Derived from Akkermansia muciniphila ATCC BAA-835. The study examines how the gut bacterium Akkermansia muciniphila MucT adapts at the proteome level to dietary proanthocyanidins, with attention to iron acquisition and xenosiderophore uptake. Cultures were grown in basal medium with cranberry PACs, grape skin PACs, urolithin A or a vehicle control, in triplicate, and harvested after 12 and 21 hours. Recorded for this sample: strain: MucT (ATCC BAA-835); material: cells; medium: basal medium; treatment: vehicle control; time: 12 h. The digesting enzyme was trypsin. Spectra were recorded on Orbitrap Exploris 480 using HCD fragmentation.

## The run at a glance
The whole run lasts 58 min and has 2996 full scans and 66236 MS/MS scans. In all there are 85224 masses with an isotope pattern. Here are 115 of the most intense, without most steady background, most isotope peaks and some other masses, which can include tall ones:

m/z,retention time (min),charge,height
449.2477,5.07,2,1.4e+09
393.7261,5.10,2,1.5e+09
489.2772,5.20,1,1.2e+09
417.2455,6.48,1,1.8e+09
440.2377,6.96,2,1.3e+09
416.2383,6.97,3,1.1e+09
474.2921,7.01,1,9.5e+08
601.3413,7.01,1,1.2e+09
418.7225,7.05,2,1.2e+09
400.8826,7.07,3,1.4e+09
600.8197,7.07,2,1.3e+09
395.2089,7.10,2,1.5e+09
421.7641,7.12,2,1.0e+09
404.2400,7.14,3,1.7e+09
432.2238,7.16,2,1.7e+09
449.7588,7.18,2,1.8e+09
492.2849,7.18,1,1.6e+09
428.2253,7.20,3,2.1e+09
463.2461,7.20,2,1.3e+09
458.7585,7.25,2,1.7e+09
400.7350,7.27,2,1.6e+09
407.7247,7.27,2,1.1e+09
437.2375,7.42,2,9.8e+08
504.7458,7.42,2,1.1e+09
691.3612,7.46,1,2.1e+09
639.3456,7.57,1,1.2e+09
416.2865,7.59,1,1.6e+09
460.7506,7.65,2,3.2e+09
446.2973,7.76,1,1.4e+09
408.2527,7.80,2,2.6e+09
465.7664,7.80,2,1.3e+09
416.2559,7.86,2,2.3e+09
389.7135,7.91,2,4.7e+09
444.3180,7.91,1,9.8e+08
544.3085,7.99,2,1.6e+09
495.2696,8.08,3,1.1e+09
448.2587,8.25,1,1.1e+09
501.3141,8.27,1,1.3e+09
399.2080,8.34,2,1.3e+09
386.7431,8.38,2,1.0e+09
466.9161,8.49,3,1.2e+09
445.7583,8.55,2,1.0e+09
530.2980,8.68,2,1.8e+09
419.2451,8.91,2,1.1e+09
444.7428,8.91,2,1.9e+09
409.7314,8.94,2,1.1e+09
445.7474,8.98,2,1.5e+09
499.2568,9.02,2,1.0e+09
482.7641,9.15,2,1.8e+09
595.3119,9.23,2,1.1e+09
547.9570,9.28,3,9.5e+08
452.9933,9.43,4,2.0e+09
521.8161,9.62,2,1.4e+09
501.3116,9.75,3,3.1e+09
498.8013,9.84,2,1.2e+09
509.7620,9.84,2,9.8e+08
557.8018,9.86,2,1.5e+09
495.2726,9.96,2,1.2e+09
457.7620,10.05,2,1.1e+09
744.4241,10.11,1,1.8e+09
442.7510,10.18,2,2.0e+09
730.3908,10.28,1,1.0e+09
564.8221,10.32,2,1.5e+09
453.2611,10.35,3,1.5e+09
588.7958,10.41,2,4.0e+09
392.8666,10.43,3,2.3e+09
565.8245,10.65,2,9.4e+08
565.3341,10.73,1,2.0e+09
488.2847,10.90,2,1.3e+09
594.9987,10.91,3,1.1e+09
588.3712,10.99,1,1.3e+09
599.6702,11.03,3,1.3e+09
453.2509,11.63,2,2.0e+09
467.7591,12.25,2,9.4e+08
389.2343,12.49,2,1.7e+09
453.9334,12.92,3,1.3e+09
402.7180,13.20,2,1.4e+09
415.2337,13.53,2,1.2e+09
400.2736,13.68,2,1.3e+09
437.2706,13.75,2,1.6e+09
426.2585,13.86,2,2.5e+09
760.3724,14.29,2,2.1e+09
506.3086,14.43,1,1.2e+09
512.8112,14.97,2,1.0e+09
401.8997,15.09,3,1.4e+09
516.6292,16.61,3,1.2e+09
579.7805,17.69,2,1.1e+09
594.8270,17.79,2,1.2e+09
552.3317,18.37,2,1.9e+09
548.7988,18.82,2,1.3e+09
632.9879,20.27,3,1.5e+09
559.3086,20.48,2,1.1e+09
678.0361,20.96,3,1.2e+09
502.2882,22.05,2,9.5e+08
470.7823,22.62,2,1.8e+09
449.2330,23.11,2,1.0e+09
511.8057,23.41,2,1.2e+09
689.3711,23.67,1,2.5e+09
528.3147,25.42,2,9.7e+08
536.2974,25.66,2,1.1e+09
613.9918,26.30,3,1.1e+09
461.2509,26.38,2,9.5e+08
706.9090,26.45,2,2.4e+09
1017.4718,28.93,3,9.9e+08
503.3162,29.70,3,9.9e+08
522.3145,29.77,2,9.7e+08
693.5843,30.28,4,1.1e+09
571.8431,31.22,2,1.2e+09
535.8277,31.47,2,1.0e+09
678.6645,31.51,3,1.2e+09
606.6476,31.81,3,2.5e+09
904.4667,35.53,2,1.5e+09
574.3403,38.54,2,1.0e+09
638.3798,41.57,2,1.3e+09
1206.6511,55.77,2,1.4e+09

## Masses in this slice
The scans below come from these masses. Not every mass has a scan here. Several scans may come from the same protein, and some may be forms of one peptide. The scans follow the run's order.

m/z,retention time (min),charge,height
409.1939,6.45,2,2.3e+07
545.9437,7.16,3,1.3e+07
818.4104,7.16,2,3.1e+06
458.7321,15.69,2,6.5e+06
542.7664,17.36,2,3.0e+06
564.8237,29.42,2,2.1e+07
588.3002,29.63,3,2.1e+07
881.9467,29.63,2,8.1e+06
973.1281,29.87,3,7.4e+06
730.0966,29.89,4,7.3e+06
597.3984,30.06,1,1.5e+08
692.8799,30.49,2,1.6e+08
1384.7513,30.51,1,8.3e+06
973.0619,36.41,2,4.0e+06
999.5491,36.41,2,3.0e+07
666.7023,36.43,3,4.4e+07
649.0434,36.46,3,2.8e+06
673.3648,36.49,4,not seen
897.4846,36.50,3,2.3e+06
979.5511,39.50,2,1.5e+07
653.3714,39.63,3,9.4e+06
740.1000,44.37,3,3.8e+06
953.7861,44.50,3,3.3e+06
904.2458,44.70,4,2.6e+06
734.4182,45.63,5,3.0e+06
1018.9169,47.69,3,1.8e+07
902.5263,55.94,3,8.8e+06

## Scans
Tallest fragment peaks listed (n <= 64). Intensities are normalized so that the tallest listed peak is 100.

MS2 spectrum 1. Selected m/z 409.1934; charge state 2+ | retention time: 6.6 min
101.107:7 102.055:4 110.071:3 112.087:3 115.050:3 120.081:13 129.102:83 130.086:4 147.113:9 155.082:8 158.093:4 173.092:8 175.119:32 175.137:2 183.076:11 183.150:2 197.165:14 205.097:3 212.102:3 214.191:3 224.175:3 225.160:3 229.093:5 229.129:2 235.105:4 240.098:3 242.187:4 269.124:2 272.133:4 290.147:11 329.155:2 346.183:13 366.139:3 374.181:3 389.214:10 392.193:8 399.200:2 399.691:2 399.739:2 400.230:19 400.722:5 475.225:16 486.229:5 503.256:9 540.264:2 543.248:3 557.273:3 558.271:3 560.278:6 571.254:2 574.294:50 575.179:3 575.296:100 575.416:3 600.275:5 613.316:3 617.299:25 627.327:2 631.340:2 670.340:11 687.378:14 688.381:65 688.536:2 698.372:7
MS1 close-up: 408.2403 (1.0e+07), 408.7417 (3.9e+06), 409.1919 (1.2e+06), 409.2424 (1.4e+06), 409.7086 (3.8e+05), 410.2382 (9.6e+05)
Possible peptides:
* EAGGNVDR 99%
Protein: 4-hydroxy-tetrahydrodipicolinate synthase (dapA, B2UMF2)
Peak identities: 102.055 is a1, 112.087 is imm. R-NH3, 158.093 is y1-NH3, 173.092 is a2, 175.119 is y1, 183.076 is b2-H2O, 229.093 is internal-GGN, 240.098 is b3-H2O, 272.133 is y2-H2O, 290.147 is y2, 389.214 is y3, 486.229 is y4-NH3, 503.256 is y4, 543.248 is y5-NH3, 560.278 is y5, 600.275 is y6-NH3, 617.299 is y6
Further peaks fit a co-eluting peptide: KIVEGNR, charge 2, m/z 408.24; its peaks: 242.187 is b2, 346.183 is y3, 475.225 is y4, 574.294 is y5, 687.378 is y6

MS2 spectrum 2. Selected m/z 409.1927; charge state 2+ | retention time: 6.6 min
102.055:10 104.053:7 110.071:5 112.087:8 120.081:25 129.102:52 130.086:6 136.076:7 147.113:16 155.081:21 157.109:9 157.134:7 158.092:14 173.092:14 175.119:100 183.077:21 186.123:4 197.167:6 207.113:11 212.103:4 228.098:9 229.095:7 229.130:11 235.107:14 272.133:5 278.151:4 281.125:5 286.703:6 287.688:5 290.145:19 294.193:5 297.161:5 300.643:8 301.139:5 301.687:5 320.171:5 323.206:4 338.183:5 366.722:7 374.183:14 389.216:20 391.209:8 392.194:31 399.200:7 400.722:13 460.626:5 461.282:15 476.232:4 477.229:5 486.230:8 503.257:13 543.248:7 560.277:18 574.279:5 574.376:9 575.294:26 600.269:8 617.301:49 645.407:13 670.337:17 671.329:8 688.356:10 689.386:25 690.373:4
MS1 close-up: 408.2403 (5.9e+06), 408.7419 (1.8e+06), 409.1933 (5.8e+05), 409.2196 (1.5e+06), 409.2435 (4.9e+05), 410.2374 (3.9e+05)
Same precursor as scan 1 and at about the same time. Recurring here: scan 1's y1, y2, y3, y4, y5 and y6.
Possible peptides:
* EAGGNVDR 99%
Protein: 4-hydroxy-tetrahydrodipicolinate synthase (dapA, B2UMF2)
Peak identities: 102.055 is a1, 112.087 is imm. R-NH3, 157.109 is y1-H2O, 158.092 is y1-NH3, 173.092 is a2, 175.119 is y1, 183.077 is b2-H2O, 229.095 is internal-GGN, 272.133 is y2-H2O, 290.145 is y2, 300.643 is y6-NH3 2+, 389.216 is y3, 486.230 is y4-NH3, 503.257 is y4, 543.248 is y5-NH3, 560.277 is y5, 600.269 is y6-NH3, 617.301 is y6

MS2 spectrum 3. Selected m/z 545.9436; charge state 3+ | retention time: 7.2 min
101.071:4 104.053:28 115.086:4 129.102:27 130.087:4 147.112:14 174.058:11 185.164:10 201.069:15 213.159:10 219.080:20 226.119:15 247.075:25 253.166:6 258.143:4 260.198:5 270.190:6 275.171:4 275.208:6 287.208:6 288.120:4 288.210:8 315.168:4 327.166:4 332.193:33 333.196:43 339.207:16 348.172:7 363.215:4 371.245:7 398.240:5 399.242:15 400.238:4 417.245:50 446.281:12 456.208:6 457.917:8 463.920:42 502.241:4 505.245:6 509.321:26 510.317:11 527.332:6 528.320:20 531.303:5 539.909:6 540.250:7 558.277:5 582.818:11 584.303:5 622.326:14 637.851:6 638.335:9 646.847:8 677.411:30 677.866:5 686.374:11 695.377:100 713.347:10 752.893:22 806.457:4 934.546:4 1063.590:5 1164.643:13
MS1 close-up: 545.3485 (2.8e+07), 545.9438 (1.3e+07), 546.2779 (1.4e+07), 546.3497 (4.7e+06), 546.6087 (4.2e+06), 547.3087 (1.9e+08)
Possible peptides:
* MDPQTEKEPAPHKK 99%
Protein: Lipoprotein signal peptidase (lspA, B2UM85)
Peak identities: 101.071 is imm. Q, 104.053 is imm. M, 129.102 is y1-H2O, 130.087 is y1-NH3, 147.112 is y1, 219.080 is a2, 226.119 is internal-PQ, 247.075 is b2, 258.143 is internal-EK, 275.208 is y2, 327.166 is internal-PQT, 339.207 is y6 2+, 363.215 is internal-PHK, 456.208 is internal-PQTE, 463.920 is y12 3+, 509.321 is y4, 531.303 is internal-PAPHK, 582.818 is y10 2+, 584.303 is internal-PQTEK, 637.851 is y11-H2O 2+, 638.335 is y11-NH3 2+, 646.847 is y11 2+, 677.411 is y6, 686.374 is y12-H2O 2+, 695.377 is y12 2+, 713.347 is internal-PQTEKE, 752.893 is y13 2+, 806.457 is y7, 934.546 is y8, 1063.590 is y9, 1164.643 is y10

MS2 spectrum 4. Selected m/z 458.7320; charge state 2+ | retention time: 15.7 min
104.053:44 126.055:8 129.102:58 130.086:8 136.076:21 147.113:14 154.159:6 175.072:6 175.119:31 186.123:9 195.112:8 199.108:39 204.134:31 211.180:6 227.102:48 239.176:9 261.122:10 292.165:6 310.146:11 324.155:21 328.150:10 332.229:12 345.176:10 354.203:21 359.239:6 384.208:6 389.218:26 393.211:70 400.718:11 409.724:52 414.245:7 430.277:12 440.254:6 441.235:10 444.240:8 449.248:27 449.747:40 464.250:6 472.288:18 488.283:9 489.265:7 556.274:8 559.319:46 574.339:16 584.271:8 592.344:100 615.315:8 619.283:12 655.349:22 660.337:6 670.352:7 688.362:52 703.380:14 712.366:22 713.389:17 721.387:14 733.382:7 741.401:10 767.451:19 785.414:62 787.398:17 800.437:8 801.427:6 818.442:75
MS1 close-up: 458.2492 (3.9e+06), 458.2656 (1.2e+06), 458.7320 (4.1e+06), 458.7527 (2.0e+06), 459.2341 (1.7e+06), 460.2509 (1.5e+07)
Possible peptides:
* MPEAELAR 99%
Protein: Lipoprotein signal peptidase (lspA, B2UM85)
Peak identities: 104.053 is imm. M, 175.119 is y1, 359.239 is y3, 384.208 is y7-H2O 2+, 393.211 is y7 2+, 488.283 is y4, 559.319 is y5, 670.352 is y6-H2O, 688.362 is y6, 785.414 is y7

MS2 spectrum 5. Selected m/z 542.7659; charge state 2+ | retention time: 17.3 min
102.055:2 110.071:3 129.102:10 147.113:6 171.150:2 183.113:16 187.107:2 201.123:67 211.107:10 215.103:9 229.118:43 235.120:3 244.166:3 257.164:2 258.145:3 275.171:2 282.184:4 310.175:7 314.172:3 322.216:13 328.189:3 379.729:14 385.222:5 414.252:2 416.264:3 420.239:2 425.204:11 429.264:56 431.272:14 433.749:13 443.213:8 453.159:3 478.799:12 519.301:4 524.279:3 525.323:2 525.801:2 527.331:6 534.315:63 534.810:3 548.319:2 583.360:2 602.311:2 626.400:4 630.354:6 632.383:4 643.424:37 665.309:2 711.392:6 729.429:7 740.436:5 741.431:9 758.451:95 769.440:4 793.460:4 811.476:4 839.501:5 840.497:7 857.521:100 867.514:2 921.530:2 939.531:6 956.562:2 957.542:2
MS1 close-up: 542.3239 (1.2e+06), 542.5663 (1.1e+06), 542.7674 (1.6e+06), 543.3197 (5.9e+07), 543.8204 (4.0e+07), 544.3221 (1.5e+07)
Possible peptides:
* DCPHIVC[Propionamide]VK 35%
* other 65%
Protein: 4-hydroxy-tetrahydrodipicolinate synthase (dapA, B2UMF2), if the peptide is right
Peak identities: 110.071 is imm. H, 129.102 is y1-H2O, 147.113 is y1, 385.222 is y6 2+, 433.749 is y7 2+, 453.159 is b4, 519.301 is y4, 632.383 is y5, 665.309 is b6, 769.440 is y6

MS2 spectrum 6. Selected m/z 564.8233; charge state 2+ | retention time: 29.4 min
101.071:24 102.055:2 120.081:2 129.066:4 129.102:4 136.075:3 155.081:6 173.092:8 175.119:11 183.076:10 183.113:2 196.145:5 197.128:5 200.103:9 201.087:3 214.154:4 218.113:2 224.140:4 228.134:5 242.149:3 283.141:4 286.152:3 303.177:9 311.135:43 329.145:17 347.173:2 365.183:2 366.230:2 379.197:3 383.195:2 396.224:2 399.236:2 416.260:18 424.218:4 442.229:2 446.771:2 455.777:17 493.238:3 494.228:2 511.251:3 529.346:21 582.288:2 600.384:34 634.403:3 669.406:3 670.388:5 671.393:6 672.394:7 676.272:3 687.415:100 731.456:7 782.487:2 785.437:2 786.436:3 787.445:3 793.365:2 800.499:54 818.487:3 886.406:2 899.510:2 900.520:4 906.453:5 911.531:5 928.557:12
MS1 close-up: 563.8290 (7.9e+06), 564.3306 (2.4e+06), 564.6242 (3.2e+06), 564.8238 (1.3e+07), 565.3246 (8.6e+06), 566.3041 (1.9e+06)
Possible peptides:
* EAQLSALLQR 99%
Protein: 4-hydroxy-tetrahydrodipicolinate synthase (dapA, B2UMF2)
Peak identities: 101.071 is imm. Q, 102.055 is a1, 173.092 is a2, 175.119 is y1, 183.076 is b2-H2O, 200.103 is internal-AQ, 201.087 is b2, 214.154 is internal-QL-CO, 242.149 is internal-QL, 286.152 is y2-NH3, 303.177 is y2, 311.135 is b3-H2O, 329.145 is b3, 399.236 is y3-NH3, 416.260 is y3, 424.218 is b4-H2O, 442.229 is b4, 455.777 is y8-H2O 2+, 511.251 is b5-H2O, 529.346 is y4, 582.288 is b6-H2O, 600.384 is y5, 669.406 is y6-H2O, 670.388 is y6-NH3, 687.415 is y6, 782.487 is y7-H2O, 800.499 is y7, 911.531 is y8-NH3, 928.557 is y8

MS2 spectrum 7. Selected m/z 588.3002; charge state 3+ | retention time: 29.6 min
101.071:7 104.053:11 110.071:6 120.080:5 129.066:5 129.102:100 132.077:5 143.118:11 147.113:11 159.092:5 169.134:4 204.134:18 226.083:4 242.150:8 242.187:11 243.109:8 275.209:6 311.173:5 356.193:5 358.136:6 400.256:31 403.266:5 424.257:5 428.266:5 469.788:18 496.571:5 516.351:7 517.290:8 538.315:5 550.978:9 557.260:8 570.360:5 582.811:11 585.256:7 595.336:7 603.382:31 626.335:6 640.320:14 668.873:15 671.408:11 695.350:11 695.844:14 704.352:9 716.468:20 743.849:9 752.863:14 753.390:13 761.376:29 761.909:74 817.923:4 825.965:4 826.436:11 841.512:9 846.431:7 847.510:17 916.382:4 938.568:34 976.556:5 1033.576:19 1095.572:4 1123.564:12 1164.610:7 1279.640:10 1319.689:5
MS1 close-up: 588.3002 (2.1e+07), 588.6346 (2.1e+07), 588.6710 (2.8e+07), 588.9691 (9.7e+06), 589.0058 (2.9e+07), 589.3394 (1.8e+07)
Possible peptides:
* AGLNQDMGEMLSLQKK 99%
Protein: 4-hydroxy-tetrahydrodipicolinate synthase (dapA, B2UMF2)
Peak identities: 101.071 is a2, 104.053 is imm. M, 129.066 is b2, 129.102 is y1-H2O, 147.113 is y1, 242.150 is b3, 275.209 is y2, 356.193 is b4, 358.136 is internal-NQD, 403.266 is y3, 424.257 is y7 2+, 516.351 is y4, 517.290 is y9 2+, 582.811 is y10 2+, 603.382 is y5, 640.320 is y11 2+, 695.350 is y12-H2O 2+, 695.844 is y12-NH3 2+, 704.352 is y12 2+, 716.468 is y6, 752.863 is y13-NH3 2+, 761.376 is y13 2+, 817.923 is y14 2+, 846.431 is y15 2+, 847.510 is y7, 916.382 is b9, 976.556 is y8, 1033.576 is y9, 1164.610 is y10, 1279.640 is y11
Further peaks fit a co-eluting peptide: LKWFNHPGLTGLPVGK, charge 3, m/z 588.67; its peaks: 204.134 is y2, 242.187 is b2, 400.256 is y4, 428.266 is b3, 570.360 is y6, 671.408 is y7, 826.436 is b6, 841.512 is y9, 938.568 is y10

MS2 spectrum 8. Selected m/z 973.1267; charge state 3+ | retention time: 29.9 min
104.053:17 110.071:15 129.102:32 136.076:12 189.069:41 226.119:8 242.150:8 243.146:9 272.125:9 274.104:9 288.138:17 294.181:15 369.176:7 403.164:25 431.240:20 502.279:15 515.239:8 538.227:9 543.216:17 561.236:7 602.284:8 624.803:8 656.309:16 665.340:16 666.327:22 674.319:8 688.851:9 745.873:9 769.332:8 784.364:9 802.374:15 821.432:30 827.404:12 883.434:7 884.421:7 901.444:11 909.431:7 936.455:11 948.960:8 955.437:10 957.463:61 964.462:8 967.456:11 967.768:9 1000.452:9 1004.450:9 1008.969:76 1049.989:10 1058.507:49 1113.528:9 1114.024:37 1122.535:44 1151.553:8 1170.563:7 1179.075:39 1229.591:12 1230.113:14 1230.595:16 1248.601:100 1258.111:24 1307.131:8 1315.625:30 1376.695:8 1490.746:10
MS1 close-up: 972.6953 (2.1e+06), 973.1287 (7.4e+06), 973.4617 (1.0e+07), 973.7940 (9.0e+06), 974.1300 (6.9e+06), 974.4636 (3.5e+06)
Possible peptides:
* MGVDGTLQVCPYYNKPSQDGVYAHFK 99%
Protein: 4-hydroxy-tetrahydrodipicolinate synthase (dapA, B2UMF2)
Peak identities: 104.053 is imm. M, 110.071 is imm. H, 129.102 is y1-H2O, 136.076 is imm. Y, 189.069 is b2, 242.150 is internal-LQ, 243.146 is internal-NK, 272.125 is internal-GVD, 274.104 is internal-DGT, 288.138 is b3, 294.181 is y2, 403.164 is b4, 431.240 is y3, 502.279 is y4, 538.227 is internal-PYYN, 561.236 is b6, 624.803 is y11 2+, 656.309 is b7-H2O, 665.340 is y5, 666.327 is internal-PYYNK, 674.319 is b7, 688.851 is y12 2+, 745.873 is y13 2+, 784.364 is b8-H2O, 802.374 is b8, 821.432 is y7, 827.404 is y14 2+, 883.434 is b9-H2O, 884.421 is b9-NH3, 901.444 is b9, 936.455 is y8, 948.960 is y16-NH3 2+, 957.463 is y16 2+, 967.456 is parent-NH3 3+, 1000.452 is y17-NH3 2+, 1004.450 is b10, 1008.969 is y17 2+, 1049.989 is y18-NH3 2+, 1058.507 is y18 2+, 1113.528 is y19-H2O 2+, 1114.024 is y19-NH3 2+, 1122.535 is y19 2+, 1151.553 is y10, 1170.563 is y20-NH3 2+, 1179.075 is y20 2+, 1229.591 is y21 2+, 1230.595 is y11-H2O, 1248.601 is y11, 1258.111 is y22 2+, 1315.625 is y23 2+, 1376.695 is y12, 1490.746 is y13

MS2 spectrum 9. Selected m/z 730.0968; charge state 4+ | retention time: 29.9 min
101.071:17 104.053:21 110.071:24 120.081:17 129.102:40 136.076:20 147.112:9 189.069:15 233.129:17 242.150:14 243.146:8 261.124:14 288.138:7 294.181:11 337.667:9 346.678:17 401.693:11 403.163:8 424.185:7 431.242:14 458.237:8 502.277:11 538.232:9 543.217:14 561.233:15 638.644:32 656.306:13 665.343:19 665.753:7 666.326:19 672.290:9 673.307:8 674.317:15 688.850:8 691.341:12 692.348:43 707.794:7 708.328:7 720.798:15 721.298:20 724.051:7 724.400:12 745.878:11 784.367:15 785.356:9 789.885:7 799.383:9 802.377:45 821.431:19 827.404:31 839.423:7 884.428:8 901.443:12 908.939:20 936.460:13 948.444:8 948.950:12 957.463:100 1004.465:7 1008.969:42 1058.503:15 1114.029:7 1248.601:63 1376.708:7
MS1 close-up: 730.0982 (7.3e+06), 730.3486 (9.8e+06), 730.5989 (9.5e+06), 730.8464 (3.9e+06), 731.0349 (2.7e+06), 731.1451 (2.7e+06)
The same neutral mass as scan 8, in a different charge state and at about the same time. Recurring here: scan 8's y11, y12, y12 2+, y13 2+, y14 2+, y16 2+, y17 2+ and y18 2+.
Possible peptides:
* MGVDGTLQVCPYYNKPSQDGVYAHFK 99%
Protein: 4-hydroxy-tetrahydrodipicolinate synthase (dapA, B2UMF2)
Peak identities: 101.071 is imm. Q, 104.053 is imm. M, 110.071 is imm. H, 120.081 is imm. F, 129.102 is y1-H2O, 136.076 is imm. Y, 147.112 is y1, 189.069 is b2, 233.129 is internal-PY-CO, 242.150 is internal-LQ, 243.146 is internal-NK, 261.124 is internal-PY, 288.138 is b3, 294.181 is y2, 403.163 is b4, 424.185 is internal-PYY, 431.242 is y3, 502.277 is y4, 538.232 is internal-PYYN, 543.217 is b6-H2O, 561.233 is b6, 638.644 is y16 3+, 656.306 is b7-H2O, 665.343 is y5, 666.326 is internal-PYYNK, 674.317 is b7, 688.850 is y12 2+, 745.878 is y13 2+, 784.367 is b8-H2O, 785.356 is b8-NH3, 802.377 is b8, 821.431 is y7, 827.404 is y14 2+, 884.428 is b9-NH3, 901.443 is b9, 908.939 is y15 2+, 936.460 is y8, 948.950 is y16-NH3 2+, 957.463 is y16 2+, 1004.465 is b10, 1008.969 is y17 2+, 1058.503 is y18 2+, 1114.029 is y19-NH3 2+, 1248.601 is y11, 1376.708 is y12

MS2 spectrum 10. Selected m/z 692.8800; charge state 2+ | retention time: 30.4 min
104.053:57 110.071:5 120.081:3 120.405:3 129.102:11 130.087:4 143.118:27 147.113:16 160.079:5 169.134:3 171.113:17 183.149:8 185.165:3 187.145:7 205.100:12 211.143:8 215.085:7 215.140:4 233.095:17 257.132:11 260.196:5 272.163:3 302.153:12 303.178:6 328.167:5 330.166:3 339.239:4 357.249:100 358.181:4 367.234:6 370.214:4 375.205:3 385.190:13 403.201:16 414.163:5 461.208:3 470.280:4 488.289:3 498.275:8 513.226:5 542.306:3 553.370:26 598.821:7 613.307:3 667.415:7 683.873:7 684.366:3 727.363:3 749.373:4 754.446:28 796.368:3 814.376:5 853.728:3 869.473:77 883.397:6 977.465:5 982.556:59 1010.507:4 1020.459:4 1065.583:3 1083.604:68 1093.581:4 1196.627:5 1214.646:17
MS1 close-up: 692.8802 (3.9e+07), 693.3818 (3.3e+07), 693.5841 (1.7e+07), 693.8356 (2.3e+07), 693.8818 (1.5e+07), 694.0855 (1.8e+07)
Possible peptides:
* GLMTLDSNPVPIK 99%
Protein: 4-hydroxy-tetrahydrodipicolinate synthase (dapA, B2UMF2)
Peak identities: 104.053 is imm. M, 129.102 is y1-H2O, 130.087 is y1-NH3, 143.118 is a2, 147.113 is y1, 171.113 is b2, 183.149 is internal-PI-CO, 187.145 is internal-TL-CO, 205.100 is internal-MT-CO, 211.143 is internal-PI, 215.085 is internal-MT-H2O, 215.140 is internal-TL, 233.095 is internal-MT, 260.196 is y2, 302.153 is b3, 330.166 is internal-TLD, 339.239 is y3-H2O, 357.249 is y3, 375.205 is a4, 385.190 is b4-H2O, 403.201 is b4, 414.163 is internal-DSNP, 461.208 is internal-MTLD, 498.275 is b5-H2O, 542.306 is y10 2+, 553.370 is y5, 598.821 is y11-H2O 2+, 613.307 is b6-H2O, 667.415 is y6, 683.873 is parent-H2O 2+, 684.366 is parent-NH3 2+, 754.446 is y7, 814.376 is b8-H2O, 869.473 is y8, 982.556 is y9, 1010.507 is b10-H2O, 1083.604 is y10, 1196.627 is y11-H2O, 1214.646 is y11

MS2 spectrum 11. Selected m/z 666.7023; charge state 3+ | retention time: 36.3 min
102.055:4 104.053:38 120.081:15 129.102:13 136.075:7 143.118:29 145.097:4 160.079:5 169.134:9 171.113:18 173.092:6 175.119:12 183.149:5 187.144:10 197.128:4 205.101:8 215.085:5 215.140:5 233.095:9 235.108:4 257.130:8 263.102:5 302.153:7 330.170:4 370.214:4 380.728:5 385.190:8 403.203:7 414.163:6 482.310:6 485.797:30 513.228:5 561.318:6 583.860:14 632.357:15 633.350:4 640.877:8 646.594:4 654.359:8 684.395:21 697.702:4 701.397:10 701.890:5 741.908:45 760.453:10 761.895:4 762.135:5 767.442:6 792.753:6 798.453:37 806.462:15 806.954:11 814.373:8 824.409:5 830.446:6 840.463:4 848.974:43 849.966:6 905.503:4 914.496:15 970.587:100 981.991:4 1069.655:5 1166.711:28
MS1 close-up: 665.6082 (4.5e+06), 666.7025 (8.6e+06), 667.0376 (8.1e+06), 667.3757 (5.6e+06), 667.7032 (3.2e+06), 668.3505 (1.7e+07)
Compared with scan 10, the neutral mass is about 613.34 Da heavier. Shared peaks include scan 10's b2, b3 and b4. Moved by the same mass, divided by the ion's charge: that scan's y1 to 760.453 (y7 here), y3 to 970.587 (y9 here), y5 to 1166.711 (y11 here), y10 2+ to 848.974 (y16 2+ here).
Possible peptides:
* GLMTLDSNPVPIKAALAMR 99%
Protein: 4-hydroxy-tetrahydrodipicolinate synthase (dapA, B2UMF2)
Peak identities: 104.053 is imm. M, 143.118 is a2, 169.134 is internal-PV-CO, 171.113 is b2, 175.119 is y1, 187.144 is internal-TL-CO, 197.128 is internal-PV, 205.101 is internal-MT-CO, 215.085 is internal-MT-H2O, 215.140 is internal-TL, 233.095 is internal-MT, 302.153 is b3, 380.728 is y7 2+, 385.190 is b4-H2O, 403.203 is b4, 414.163 is internal-DSNP, 485.797 is y9 2+, 561.318 is y5, 583.860 is y11 2+, 632.357 is y6, 640.877 is y12 2+, 684.395 is y13 2+, 741.908 is y14 2+, 760.453 is y7, 798.453 is y15 2+, 814.373 is b8-H2O, 840.463 is y16-NH3 2+, 848.974 is y16 2+, 914.496 is y17 2+, 970.587 is y9, 1069.655 is y10, 1166.711 is y11

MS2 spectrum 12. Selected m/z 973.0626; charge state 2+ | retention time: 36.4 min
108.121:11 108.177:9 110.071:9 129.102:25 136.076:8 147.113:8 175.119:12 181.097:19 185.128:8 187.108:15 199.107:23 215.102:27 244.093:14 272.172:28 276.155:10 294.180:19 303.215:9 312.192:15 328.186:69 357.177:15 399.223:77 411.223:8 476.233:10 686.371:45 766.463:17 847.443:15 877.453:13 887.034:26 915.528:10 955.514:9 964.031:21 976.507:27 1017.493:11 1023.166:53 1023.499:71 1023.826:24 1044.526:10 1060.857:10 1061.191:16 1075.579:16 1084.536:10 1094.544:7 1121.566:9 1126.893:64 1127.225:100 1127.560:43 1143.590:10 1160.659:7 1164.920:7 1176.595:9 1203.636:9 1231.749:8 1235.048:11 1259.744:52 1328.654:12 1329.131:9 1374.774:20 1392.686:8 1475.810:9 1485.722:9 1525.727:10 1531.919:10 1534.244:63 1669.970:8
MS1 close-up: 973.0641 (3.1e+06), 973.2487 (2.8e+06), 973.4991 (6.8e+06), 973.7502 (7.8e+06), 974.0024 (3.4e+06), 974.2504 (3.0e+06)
Possible peptides:
* GDIQPGIRLPLVPLAEEK 90%
Protein: 4-hydroxy-tetrahydrodipicolinate synthase (dapA, B2UMF2)
Peak identities: 129.102 is y1-H2O, 147.113 is y1, 276.155 is y2, 476.233 is y4, 686.371 is y6, 766.463 is y14 2+, 887.034 is y16 2+, 1231.749 is a12, 1259.744 is b12, 1531.919 is y14, 1669.970 is b16
Further peaks fit a co-eluting peptide: DVLAIPTIPGEKTEAERFPGAEQTYTVEAMVQDRK, charge 4, m/z 973.25; its peaks: 215.102 is b2, 303.215 is y2, 328.186 is b3, 399.223 is b4, 847.443 is y7, 1176.595 is y10

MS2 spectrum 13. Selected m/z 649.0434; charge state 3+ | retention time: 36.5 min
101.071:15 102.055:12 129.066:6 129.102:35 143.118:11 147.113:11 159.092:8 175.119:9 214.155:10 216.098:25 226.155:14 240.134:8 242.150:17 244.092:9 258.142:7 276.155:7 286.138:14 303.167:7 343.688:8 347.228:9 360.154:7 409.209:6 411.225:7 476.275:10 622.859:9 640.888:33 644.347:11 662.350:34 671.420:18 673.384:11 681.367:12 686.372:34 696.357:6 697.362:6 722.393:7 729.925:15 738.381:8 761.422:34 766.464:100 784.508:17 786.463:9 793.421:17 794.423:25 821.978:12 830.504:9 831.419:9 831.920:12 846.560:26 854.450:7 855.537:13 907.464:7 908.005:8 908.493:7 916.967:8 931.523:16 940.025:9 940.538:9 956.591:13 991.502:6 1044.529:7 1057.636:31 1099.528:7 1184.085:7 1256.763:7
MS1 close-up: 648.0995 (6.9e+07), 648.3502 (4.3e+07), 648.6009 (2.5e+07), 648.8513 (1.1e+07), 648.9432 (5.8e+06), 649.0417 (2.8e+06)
The same neutral mass as scan 12, at another charge and at about the same time. The peaks in common include scan 12's y1, y2, y6 and y14 2+.
Possible peptides:
* GDIQPGIRLPLVPLAEEK 90%
Protein: 4-hydroxy-tetrahydrodipicolinate synthase (dapA, B2UMF2)
Peak identities: 101.071 is imm. Q, 102.055 is imm. E, 129.102 is y1-H2O, 147.113 is y1, 258.142 is a3, 276.155 is y2, 286.138 is b3, 343.688 is y6 2+, 411.225 is internal-PLAE, 686.372 is y6, 766.464 is y14 2+, 821.978 is y15-NH3 2+, 830.504 is y15 2+
Further peaks fit a co-eluting peptide: QLTTAIQAIIAR, charge 2, m/z 649.90; its peaks: 175.119 is y1, 242.150 is b2, 671.420 is y6, 784.508 is y7, 855.537 is y8, 956.591 is y9, 1057.636 is y10

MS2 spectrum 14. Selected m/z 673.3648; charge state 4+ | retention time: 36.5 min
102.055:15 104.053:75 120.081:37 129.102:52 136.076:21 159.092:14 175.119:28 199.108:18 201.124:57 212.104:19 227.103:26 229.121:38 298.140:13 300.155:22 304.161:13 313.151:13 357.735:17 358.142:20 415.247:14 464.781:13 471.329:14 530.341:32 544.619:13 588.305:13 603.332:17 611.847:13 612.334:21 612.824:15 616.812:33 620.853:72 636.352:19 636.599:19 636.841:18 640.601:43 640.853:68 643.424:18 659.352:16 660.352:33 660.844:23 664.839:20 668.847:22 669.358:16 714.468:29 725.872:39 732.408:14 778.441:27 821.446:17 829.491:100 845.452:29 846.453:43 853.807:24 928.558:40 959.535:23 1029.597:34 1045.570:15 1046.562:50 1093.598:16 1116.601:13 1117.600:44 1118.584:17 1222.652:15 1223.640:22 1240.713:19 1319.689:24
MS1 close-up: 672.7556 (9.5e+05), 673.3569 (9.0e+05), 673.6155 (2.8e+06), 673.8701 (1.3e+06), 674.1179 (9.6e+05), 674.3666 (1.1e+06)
Possible peptides:
* MPEAELARLPDLNPNTVDALNKLR 99%
Protein: Lipoprotein signal peptidase (lspA, B2UM85)
Peak identities: 102.055 is imm. E, 104.053 is imm. M, 175.119 is y1, 199.108 is internal-PE-CO, 201.124 is internal-TV, 212.104 is internal-NP, 227.103 is internal-PE, 298.140 is internal-PEA, 300.155 is internal-DAL, 313.151 is internal-PNT, 357.735 is y6 2+, 358.142 is b3, 415.247 is y7 2+, 464.781 is y8 2+, 530.341 is y4, 611.847 is y11-H2O 2+, 612.334 is y11-NH3 2+, 620.853 is y11 2+, 640.601 is y23 4+, 640.853 is y23 4+ 13C, 643.424 is y5, 668.847 is b12 2+, 669.358 is y12-NH3 2+, 714.468 is y6, 725.872 is b13 2+, 778.441 is y21 3+, 821.446 is y22 3+, 829.491 is y7, 853.807 is y23 3+, 928.558 is y8, 1029.597 is y9, 1222.652 is y22-H2O 2+, 1240.713 is y11, 1319.689 is b12-NH3

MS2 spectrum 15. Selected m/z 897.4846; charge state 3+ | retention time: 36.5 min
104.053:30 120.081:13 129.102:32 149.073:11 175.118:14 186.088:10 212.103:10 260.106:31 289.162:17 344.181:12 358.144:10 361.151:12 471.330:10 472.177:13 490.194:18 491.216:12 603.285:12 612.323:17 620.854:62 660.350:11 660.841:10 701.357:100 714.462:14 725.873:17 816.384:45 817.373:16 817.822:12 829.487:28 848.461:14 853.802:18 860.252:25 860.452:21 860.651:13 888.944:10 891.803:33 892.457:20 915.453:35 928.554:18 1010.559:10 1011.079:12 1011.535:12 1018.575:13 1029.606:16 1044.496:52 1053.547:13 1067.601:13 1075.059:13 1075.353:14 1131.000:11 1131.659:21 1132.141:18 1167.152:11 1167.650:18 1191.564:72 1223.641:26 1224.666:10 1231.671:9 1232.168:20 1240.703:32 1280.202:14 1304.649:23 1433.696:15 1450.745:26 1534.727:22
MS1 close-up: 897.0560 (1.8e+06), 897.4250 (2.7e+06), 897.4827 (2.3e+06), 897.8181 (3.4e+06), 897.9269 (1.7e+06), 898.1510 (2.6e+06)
Same neutral mass as scan 14, in a different charge state and at about the same time. Shared peaks include that scan's y1, y6, y7, y8, y9, y11, y11 2+ and y23 3+.
Possible peptides:
* MPEAELARLPDLNPNTVDALNKLR 90%
Protein: Lipoprotein signal peptidase (lspA, B2UM85)
Peak identities: 104.053 is imm. M, 175.118 is y1, 358.144 is b3, 620.854 is y11 2+, 714.462 is y6, 725.873 is b13 2+, 829.487 is y7, 853.802 is y23 3+, 891.803 is parent-NH3 3+, 928.554 is y8, 1010.559 is y18 2+, 1011.535 is b9, 1029.606 is y9, 1167.152 is y21 2+, 1167.650 is y21 2+ 13C, 1231.671 is y22 2+, 1232.168 is y22 2+ 13C, 1240.703 is y11, 1280.202 is y23 2+, 1433.696 is b13-NH3, 1450.745 is b13

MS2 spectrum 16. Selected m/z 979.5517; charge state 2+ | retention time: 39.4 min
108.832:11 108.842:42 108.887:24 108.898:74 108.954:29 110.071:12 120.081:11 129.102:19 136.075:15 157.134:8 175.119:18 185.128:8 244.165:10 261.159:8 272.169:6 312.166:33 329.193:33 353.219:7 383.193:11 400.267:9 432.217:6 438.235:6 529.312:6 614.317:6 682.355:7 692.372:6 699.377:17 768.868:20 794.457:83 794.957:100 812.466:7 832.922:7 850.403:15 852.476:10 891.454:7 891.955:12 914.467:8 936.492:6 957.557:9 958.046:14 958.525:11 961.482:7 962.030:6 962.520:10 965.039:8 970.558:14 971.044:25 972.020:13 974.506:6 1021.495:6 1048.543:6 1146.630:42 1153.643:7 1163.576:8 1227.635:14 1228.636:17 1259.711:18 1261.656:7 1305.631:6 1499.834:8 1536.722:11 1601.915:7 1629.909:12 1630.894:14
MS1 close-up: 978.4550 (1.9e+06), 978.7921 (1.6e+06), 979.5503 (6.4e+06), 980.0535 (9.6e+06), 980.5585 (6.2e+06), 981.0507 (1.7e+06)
Possible peptides:
* AIADATRLPIMLYSIPGR 99%
Protein: 4-hydroxy-tetrahydrodipicolinate synthase (dapA, B2UMF2)
Peak identities: 136.075 is imm. Y, 157.134 is a2, 175.119 is y1, 185.128 is b2, 312.166 is y3-NH3, 329.193 is y3, 529.312 is y5, 682.355 is b7-NH3, 692.372 is y6, 699.377 is b7, 794.457 is y14 2+, 794.957 is y14 2+ 13C, 812.466 is b8, 936.492 is y8, 970.558 is parent-H2O 2+, 971.044 is parent-NH3 2+, 1146.630 is y10, 1153.643 is b11, 1259.711 is y11, 1499.834 is y13-NH3, 1601.915 is a15, 1629.909 is b15

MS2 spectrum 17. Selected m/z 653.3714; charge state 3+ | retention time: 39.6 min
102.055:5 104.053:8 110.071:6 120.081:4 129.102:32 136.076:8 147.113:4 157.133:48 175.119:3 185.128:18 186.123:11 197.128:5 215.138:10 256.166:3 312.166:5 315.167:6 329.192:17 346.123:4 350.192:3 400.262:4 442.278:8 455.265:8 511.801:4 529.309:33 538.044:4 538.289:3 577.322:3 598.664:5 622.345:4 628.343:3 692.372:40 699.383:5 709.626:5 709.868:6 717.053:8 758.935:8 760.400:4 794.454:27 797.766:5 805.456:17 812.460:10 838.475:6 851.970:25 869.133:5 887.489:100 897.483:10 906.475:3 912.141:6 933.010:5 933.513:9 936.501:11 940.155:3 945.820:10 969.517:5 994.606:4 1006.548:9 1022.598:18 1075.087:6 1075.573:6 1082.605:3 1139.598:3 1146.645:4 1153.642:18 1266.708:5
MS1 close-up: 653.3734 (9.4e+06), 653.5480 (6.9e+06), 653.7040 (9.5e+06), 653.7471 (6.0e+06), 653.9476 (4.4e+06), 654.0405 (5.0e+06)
The same neutral mass as scan 16, at another charge and at about the same time. Recurring here: that scan's b11, y1, y3, y5, y6, y8, y10 and y14 2+.
Possible peptides:
* AIADATRLPIMLYSIPGR 99%
Protein: 4-hydroxy-tetrahydrodipicolinate synthase (dapA, B2UMF2)
Peak identities: 104.053 is imm. M, 136.076 is imm. Y, 157.133 is a2, 175.119 is y1, 185.128 is b2, 256.166 is b3, 312.166 is y3-NH3, 329.192 is y3, 350.192 is b7 2+, 442.278 is y4, 455.265 is b9 2+, 511.801 is b10 2+, 529.309 is y5, 577.322 is b11 2+, 692.372 is y6, 699.383 is b7, 758.935 is y13 2+, 794.454 is y14 2+, 805.456 is y7, 812.460 is b8, 851.970 is y15 2+, 887.489 is y16 2+, 936.501 is y8, 994.606 is a10, 1022.598 is b10, 1146.645 is y10, 1153.642 is b11, 1266.708 is b12

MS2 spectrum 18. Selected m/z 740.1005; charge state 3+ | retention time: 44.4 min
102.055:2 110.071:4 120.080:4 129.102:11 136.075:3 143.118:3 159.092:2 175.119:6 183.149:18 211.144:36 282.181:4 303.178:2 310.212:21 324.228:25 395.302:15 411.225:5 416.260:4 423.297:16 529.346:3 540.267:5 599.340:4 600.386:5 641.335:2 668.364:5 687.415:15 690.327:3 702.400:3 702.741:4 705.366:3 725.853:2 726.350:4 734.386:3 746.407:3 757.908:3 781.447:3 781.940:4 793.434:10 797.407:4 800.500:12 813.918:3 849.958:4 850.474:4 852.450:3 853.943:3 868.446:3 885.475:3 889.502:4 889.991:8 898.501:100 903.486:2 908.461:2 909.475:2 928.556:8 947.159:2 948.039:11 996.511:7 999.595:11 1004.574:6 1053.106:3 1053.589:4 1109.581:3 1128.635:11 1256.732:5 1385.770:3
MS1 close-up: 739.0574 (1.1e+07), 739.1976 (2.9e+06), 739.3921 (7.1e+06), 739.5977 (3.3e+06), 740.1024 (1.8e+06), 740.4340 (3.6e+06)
Against scan 6, the neutral mass is about 1089.65 Da heavier. The peaks in common include scan 6's y1, y2, y3, y4, y5, y6, y7 and y8.
Possible peptides:
* LPLVPLAEEKEAQLSALLQR 99%
Protein: 4-hydroxy-tetrahydrodipicolinate synthase (dapA, B2UMF2)
Peak identities: 102.055 is imm. E, 175.119 is y1, 183.149 is a2, 211.144 is b2, 282.181 is internal-PLA, 303.178 is y2, 310.212 is internal-PLV, 324.228 is b3, 395.302 is a4, 411.225 is internal-PLAE, 416.260 is y3, 423.297 is b4, 529.346 is y4, 540.267 is internal-PLAEE, 600.386 is y5, 668.364 is internal-PLAEEK, 687.415 is y6, 702.400 is y19 3+, 702.741 is y19 3+ 13C, 757.908 is y13 2+, 793.434 is y14 2+, 800.500 is y7, 889.502 is y16-H2O 2+, 889.991 is y16-NH3 2+, 898.501 is y16 2+, 928.556 is y8, 948.039 is y17 2+, 999.595 is y9, 1004.574 is y18 2+, 1053.106 is y19 2+, 1128.635 is y10, 1256.732 is y11, 1385.770 is y12

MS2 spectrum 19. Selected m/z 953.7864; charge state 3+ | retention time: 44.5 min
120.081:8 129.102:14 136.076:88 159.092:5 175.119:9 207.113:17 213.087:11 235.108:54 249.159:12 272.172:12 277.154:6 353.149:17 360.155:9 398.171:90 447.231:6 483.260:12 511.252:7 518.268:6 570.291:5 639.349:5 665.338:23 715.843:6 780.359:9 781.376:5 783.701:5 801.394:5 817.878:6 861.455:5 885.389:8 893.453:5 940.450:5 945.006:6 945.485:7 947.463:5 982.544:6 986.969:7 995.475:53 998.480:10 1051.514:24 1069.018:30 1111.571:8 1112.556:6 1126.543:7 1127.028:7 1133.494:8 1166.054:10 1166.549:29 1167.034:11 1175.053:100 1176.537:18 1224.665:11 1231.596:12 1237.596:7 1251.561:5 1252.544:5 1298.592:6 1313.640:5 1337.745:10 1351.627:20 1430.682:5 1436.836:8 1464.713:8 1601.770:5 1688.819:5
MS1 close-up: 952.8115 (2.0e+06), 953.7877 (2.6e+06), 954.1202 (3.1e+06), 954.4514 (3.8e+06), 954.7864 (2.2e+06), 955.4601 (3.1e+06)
Possible peptides:
* YAYLPDFPGFSHINADGTLDFATNGR 99%
Protein: Lipoprotein signal peptidase (lspA, B2UM85)
Peak identities: 120.081 is imm. F, 136.076 is imm. Y, 175.119 is y1, 207.113 is a2, 213.087 is internal-PD, 235.108 is b2, 249.159 is internal-YL-CO, 277.154 is internal-YL, 360.155 is internal-PDF, 398.171 is b3, 447.231 is y4, 483.260 is a4, 511.252 is b4, 518.268 is y5, 665.338 is y6, 780.359 is y7, 801.394 is y15 2+, 893.453 is y8, 986.969 is y19-NH3 2+, 995.475 is y19 2+, 1051.514 is y10, 1069.018 is y20 2+, 1126.543 is y21 2+, 1166.054 is y22-H2O 2+, 1166.549 is y11, 1175.053 is y22 2+, 1231.596 is y23 2+, 1237.596 is y12, 1351.627 is y13, 1464.713 is y14, 1601.770 is y15, 1688.819 is y16

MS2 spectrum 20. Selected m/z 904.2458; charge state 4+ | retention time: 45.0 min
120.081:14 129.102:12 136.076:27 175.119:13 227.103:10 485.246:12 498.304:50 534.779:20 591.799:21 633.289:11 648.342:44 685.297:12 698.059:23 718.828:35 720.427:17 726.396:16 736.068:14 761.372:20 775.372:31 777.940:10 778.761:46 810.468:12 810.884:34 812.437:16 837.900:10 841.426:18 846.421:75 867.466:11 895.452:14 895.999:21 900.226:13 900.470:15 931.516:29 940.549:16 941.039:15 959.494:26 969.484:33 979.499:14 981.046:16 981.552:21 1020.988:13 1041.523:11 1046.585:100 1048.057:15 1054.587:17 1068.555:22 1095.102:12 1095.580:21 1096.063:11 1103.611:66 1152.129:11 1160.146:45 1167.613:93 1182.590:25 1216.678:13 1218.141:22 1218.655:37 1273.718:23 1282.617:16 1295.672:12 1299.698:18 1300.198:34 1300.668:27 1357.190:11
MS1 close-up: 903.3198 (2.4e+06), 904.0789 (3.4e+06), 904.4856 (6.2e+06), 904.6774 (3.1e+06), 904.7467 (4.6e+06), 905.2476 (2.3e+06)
Possible peptides:
* FYPLMKGLMTLDSNPVPIKAALAMRGDIQPGIR 60%
* other 40%
Protein: 4-hydroxy-tetrahydrodipicolinate synthase (dapA, B2UMF2), if the peptide is right
Peak identities: 120.081 is imm. F, 136.076 is imm. Y, 175.119 is y1, 591.799 is b10 2+, 648.342 is b11 2+, 726.396 is y14-NH3 2+, 846.421 is b15-NH3 2+, 867.466 is y32 4+, 895.452 is b16-H2O 2+, 1160.146 is y22 2+, 1182.590 is b10, 1216.678 is y23 2+, 1295.672 is b11

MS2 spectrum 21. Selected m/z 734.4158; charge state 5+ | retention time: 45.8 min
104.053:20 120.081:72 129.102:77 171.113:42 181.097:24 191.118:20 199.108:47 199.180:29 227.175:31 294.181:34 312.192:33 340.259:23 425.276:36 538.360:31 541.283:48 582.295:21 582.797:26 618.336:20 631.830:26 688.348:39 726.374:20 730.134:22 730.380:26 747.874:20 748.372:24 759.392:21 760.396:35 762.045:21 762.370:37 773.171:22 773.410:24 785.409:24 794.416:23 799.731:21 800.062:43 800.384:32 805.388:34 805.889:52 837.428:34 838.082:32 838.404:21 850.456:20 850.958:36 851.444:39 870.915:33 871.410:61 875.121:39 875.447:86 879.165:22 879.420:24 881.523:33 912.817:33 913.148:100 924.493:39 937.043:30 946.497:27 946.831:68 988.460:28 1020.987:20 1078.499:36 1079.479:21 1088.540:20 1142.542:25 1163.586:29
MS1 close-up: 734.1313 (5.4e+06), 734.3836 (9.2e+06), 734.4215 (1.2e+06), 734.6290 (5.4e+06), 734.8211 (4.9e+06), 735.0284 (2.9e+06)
Possible peptides:
* AALAMRGDIQPGIRLPLVPLAEEKEAQLSALLQR 55%
* other 45%
Protein: 4-hydroxy-tetrahydrodipicolinate synthase (dapA, B2UMF2), if the peptide is right
Peak identities: 104.053 is imm. M, 582.295 is b12-H2O 2+, 582.797 is b12-NH3 2+, 937.043 is b18 2+, 1163.586 is b12-H2O
Further peaks fit a co-eluting peptide: KNDPEFAKSLLGNATLFVNDAFGTAHR, charge 4, m/z 734.13; its peaks: 541.283 is y5, 688.348 is y6, 759.392 is y7, 988.460 is y9

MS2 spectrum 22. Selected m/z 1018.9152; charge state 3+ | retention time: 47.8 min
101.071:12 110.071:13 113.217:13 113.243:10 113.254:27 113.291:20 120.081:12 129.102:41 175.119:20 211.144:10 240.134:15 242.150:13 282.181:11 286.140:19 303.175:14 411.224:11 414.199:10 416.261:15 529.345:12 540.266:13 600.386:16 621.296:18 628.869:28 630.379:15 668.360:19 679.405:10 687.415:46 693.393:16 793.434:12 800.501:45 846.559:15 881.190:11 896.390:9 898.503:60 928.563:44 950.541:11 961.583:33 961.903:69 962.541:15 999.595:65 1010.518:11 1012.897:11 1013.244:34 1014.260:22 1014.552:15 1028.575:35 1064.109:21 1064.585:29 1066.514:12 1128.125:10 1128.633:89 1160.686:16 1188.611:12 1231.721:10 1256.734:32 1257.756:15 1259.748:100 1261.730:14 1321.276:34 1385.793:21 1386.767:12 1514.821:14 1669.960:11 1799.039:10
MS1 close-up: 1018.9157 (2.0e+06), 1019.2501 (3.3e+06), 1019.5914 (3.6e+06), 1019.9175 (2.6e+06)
Against scan 18, the neutral mass is about 836.44 Da heavier. Shared peaks include that scan's y6, y7, y8, y9, y10, y11, y14 2+ and y16 2+. Shifted by that mass: that scan's b3 to 1160.686 (b11 here), b4 to 1259.748 (b12 here).
Possible peptides:
* GDIQPGIRLPLVPLAEEKEAQLSALLQR 99%
Protein: 4-hydroxy-tetrahydrodipicolinate synthase (dapA, B2UMF2)
Peak identities: 101.071 is imm. Q, 175.119 is y1, 211.144 is internal-LP, 242.150 is internal-IQ, 282.181 is internal-PLA, 286.140 is b3, 303.175 is y2, 411.224 is internal-PLAE, 414.199 is b4, 416.261 is y3, 529.345 is y4, 540.266 is internal-PLAEE, 600.386 is y5, 628.869 is y11 2+, 630.379 is b12 2+, 668.360 is internal-PLAEEK, 687.415 is y6, 693.393 is y12 2+, 793.434 is y14 2+, 800.501 is y7, 898.503 is y16 2+, 928.563 is y8, 950.541 is b9, 999.595 is y9, 1013.244 is parent-NH3 3+, 1028.575 is b19 2+, 1128.125 is b21 2+, 1128.633 is y10, 1160.686 is b11, 1256.734 is y11, 1259.748 is b12, 1321.276 is y24 2+, 1514.821 is y13, 1669.960 is b16

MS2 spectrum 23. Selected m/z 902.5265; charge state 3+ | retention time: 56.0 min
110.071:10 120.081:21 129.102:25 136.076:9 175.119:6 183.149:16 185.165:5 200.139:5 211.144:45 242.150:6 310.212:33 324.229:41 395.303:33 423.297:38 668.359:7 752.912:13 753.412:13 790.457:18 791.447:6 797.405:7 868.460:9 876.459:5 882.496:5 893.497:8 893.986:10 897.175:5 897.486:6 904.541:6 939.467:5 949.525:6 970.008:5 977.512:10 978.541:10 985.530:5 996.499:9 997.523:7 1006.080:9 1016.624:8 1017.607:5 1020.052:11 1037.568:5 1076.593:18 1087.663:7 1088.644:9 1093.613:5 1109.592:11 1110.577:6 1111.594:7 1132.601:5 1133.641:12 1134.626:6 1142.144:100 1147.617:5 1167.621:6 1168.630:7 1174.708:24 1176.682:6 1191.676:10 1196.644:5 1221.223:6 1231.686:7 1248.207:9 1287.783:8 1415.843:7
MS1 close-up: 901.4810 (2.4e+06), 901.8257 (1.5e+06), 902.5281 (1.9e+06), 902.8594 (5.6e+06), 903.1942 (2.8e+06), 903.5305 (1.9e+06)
Compared with scan 18, this peptide measures about 487.28 Da heavier. The peaks in common include that scan's b2, b3 and b4. Moved by the same mass: scan 18's y2 to 790.457 (y6 here), y4 to 1016.624 (y8 here), y5 to 1087.663 (y9 here), y7 to 1287.783 (y11 here), y8 to 1415.843 (y12 here).
Possible peptides:
* LPLVPLAEEKEAQLSALLQRFNIL 90%
Protein: 4-hydroxy-tetrahydrodipicolinate synthase (dapA, B2UMF2)
Peak identities: 120.081 is imm. F, 183.149 is a2, 211.144 is b2, 242.150 is internal-QL, 310.212 is internal-PLV, 324.229 is b3, 395.303 is a4, 423.297 is b4, 668.359 is internal-PLAEEK, 790.457 is y6, 893.497 is b17-NH3 2+, 1016.624 is y8, 1087.663 is y9, 1093.613 is y19 2+, 1142.144 is y20 2+, 1191.676 is y21 2+, 1248.207 is y22 2+, 1287.783 is y11, 1415.843 is y12

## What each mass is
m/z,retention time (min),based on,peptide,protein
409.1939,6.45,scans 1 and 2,EAGGNVDR,dapA
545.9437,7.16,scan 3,MDPQTEKEPAPHKK,lspA
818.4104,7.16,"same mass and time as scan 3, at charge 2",MDPQTEKEPAPHKK,lspA
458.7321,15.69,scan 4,MPEAELAR,lspA
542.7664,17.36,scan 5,DCPHIVC[Propionamide]VK (only a guess),"dapA, if the peptide is right"
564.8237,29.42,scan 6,EAQLSALLQR,dapA
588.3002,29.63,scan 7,AGLNQDMGEMLSLQKK,dapA
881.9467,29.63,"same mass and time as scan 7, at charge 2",AGLNQDMGEMLSLQKK,dapA
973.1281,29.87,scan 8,MGVDGTLQVCPYYNKPSQDGVYAHFK,dapA
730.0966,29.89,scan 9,MGVDGTLQVCPYYNKPSQDGVYAHFK,dapA
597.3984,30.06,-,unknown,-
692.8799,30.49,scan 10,GLMTLDSNPVPIK,dapA
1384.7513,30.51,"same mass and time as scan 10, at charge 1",GLMTLDSNPVPIK,dapA
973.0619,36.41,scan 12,GDIQPGIRLPLVPLAEEK,dapA
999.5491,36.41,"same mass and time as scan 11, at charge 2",GLMTLDSNPVPIKAALAMR,dapA
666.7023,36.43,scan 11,GLMTLDSNPVPIKAALAMR,dapA
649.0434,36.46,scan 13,GDIQPGIRLPLVPLAEEK,dapA
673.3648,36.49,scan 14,MPEAELARLPDLNPNTVDALNKLR,lspA
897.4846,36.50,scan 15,MPEAELARLPDLNPNTVDALNKLR,lspA
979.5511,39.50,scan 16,AIADATRLPIMLYSIPGR,dapA
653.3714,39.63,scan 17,AIADATRLPIMLYSIPGR,dapA
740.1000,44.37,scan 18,LPLVPLAEEKEAQLSALLQR,dapA
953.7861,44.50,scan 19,YAYLPDFPGFSHINADGTLDFATNGR,lspA
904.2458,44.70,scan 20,FYPLMKGLMTLDSNPVPIKAALAMRGDIQPGIR (uncertain),"dapA, if the peptide is right"
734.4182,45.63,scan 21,AALAMRGDIQPGIRLPLVPLAEEKEAQLSALLQR (uncertain),"dapA, if the peptide is right"
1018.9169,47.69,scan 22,GDIQPGIRLPLVPLAEEKEAQLSALLQR,dapA
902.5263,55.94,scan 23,LPLVPLAEEKEAQLSALLQRFNIL,dapA

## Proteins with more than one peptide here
- Scans 1, 2, 6, 7, 8, 9, 10, 11, 12, 13, 16, 17, 18, 22 and 23: 11 peptides of 4-hydroxy-tetrahydrodipicolinate synthase (dapA, B2UMF2). These scans cover residues 95-138, 163-170, 221-236 and 243-293 of its 293 residues. Scans 5, 20 and 21 may belong here too.
- Scans 3, 4, 14, 15 and 19: 4 peptides of Lipoprotein signal peptidase (lspA, B2UM85). These scans cover residues 1-14 and 56-105 of its 257 residues.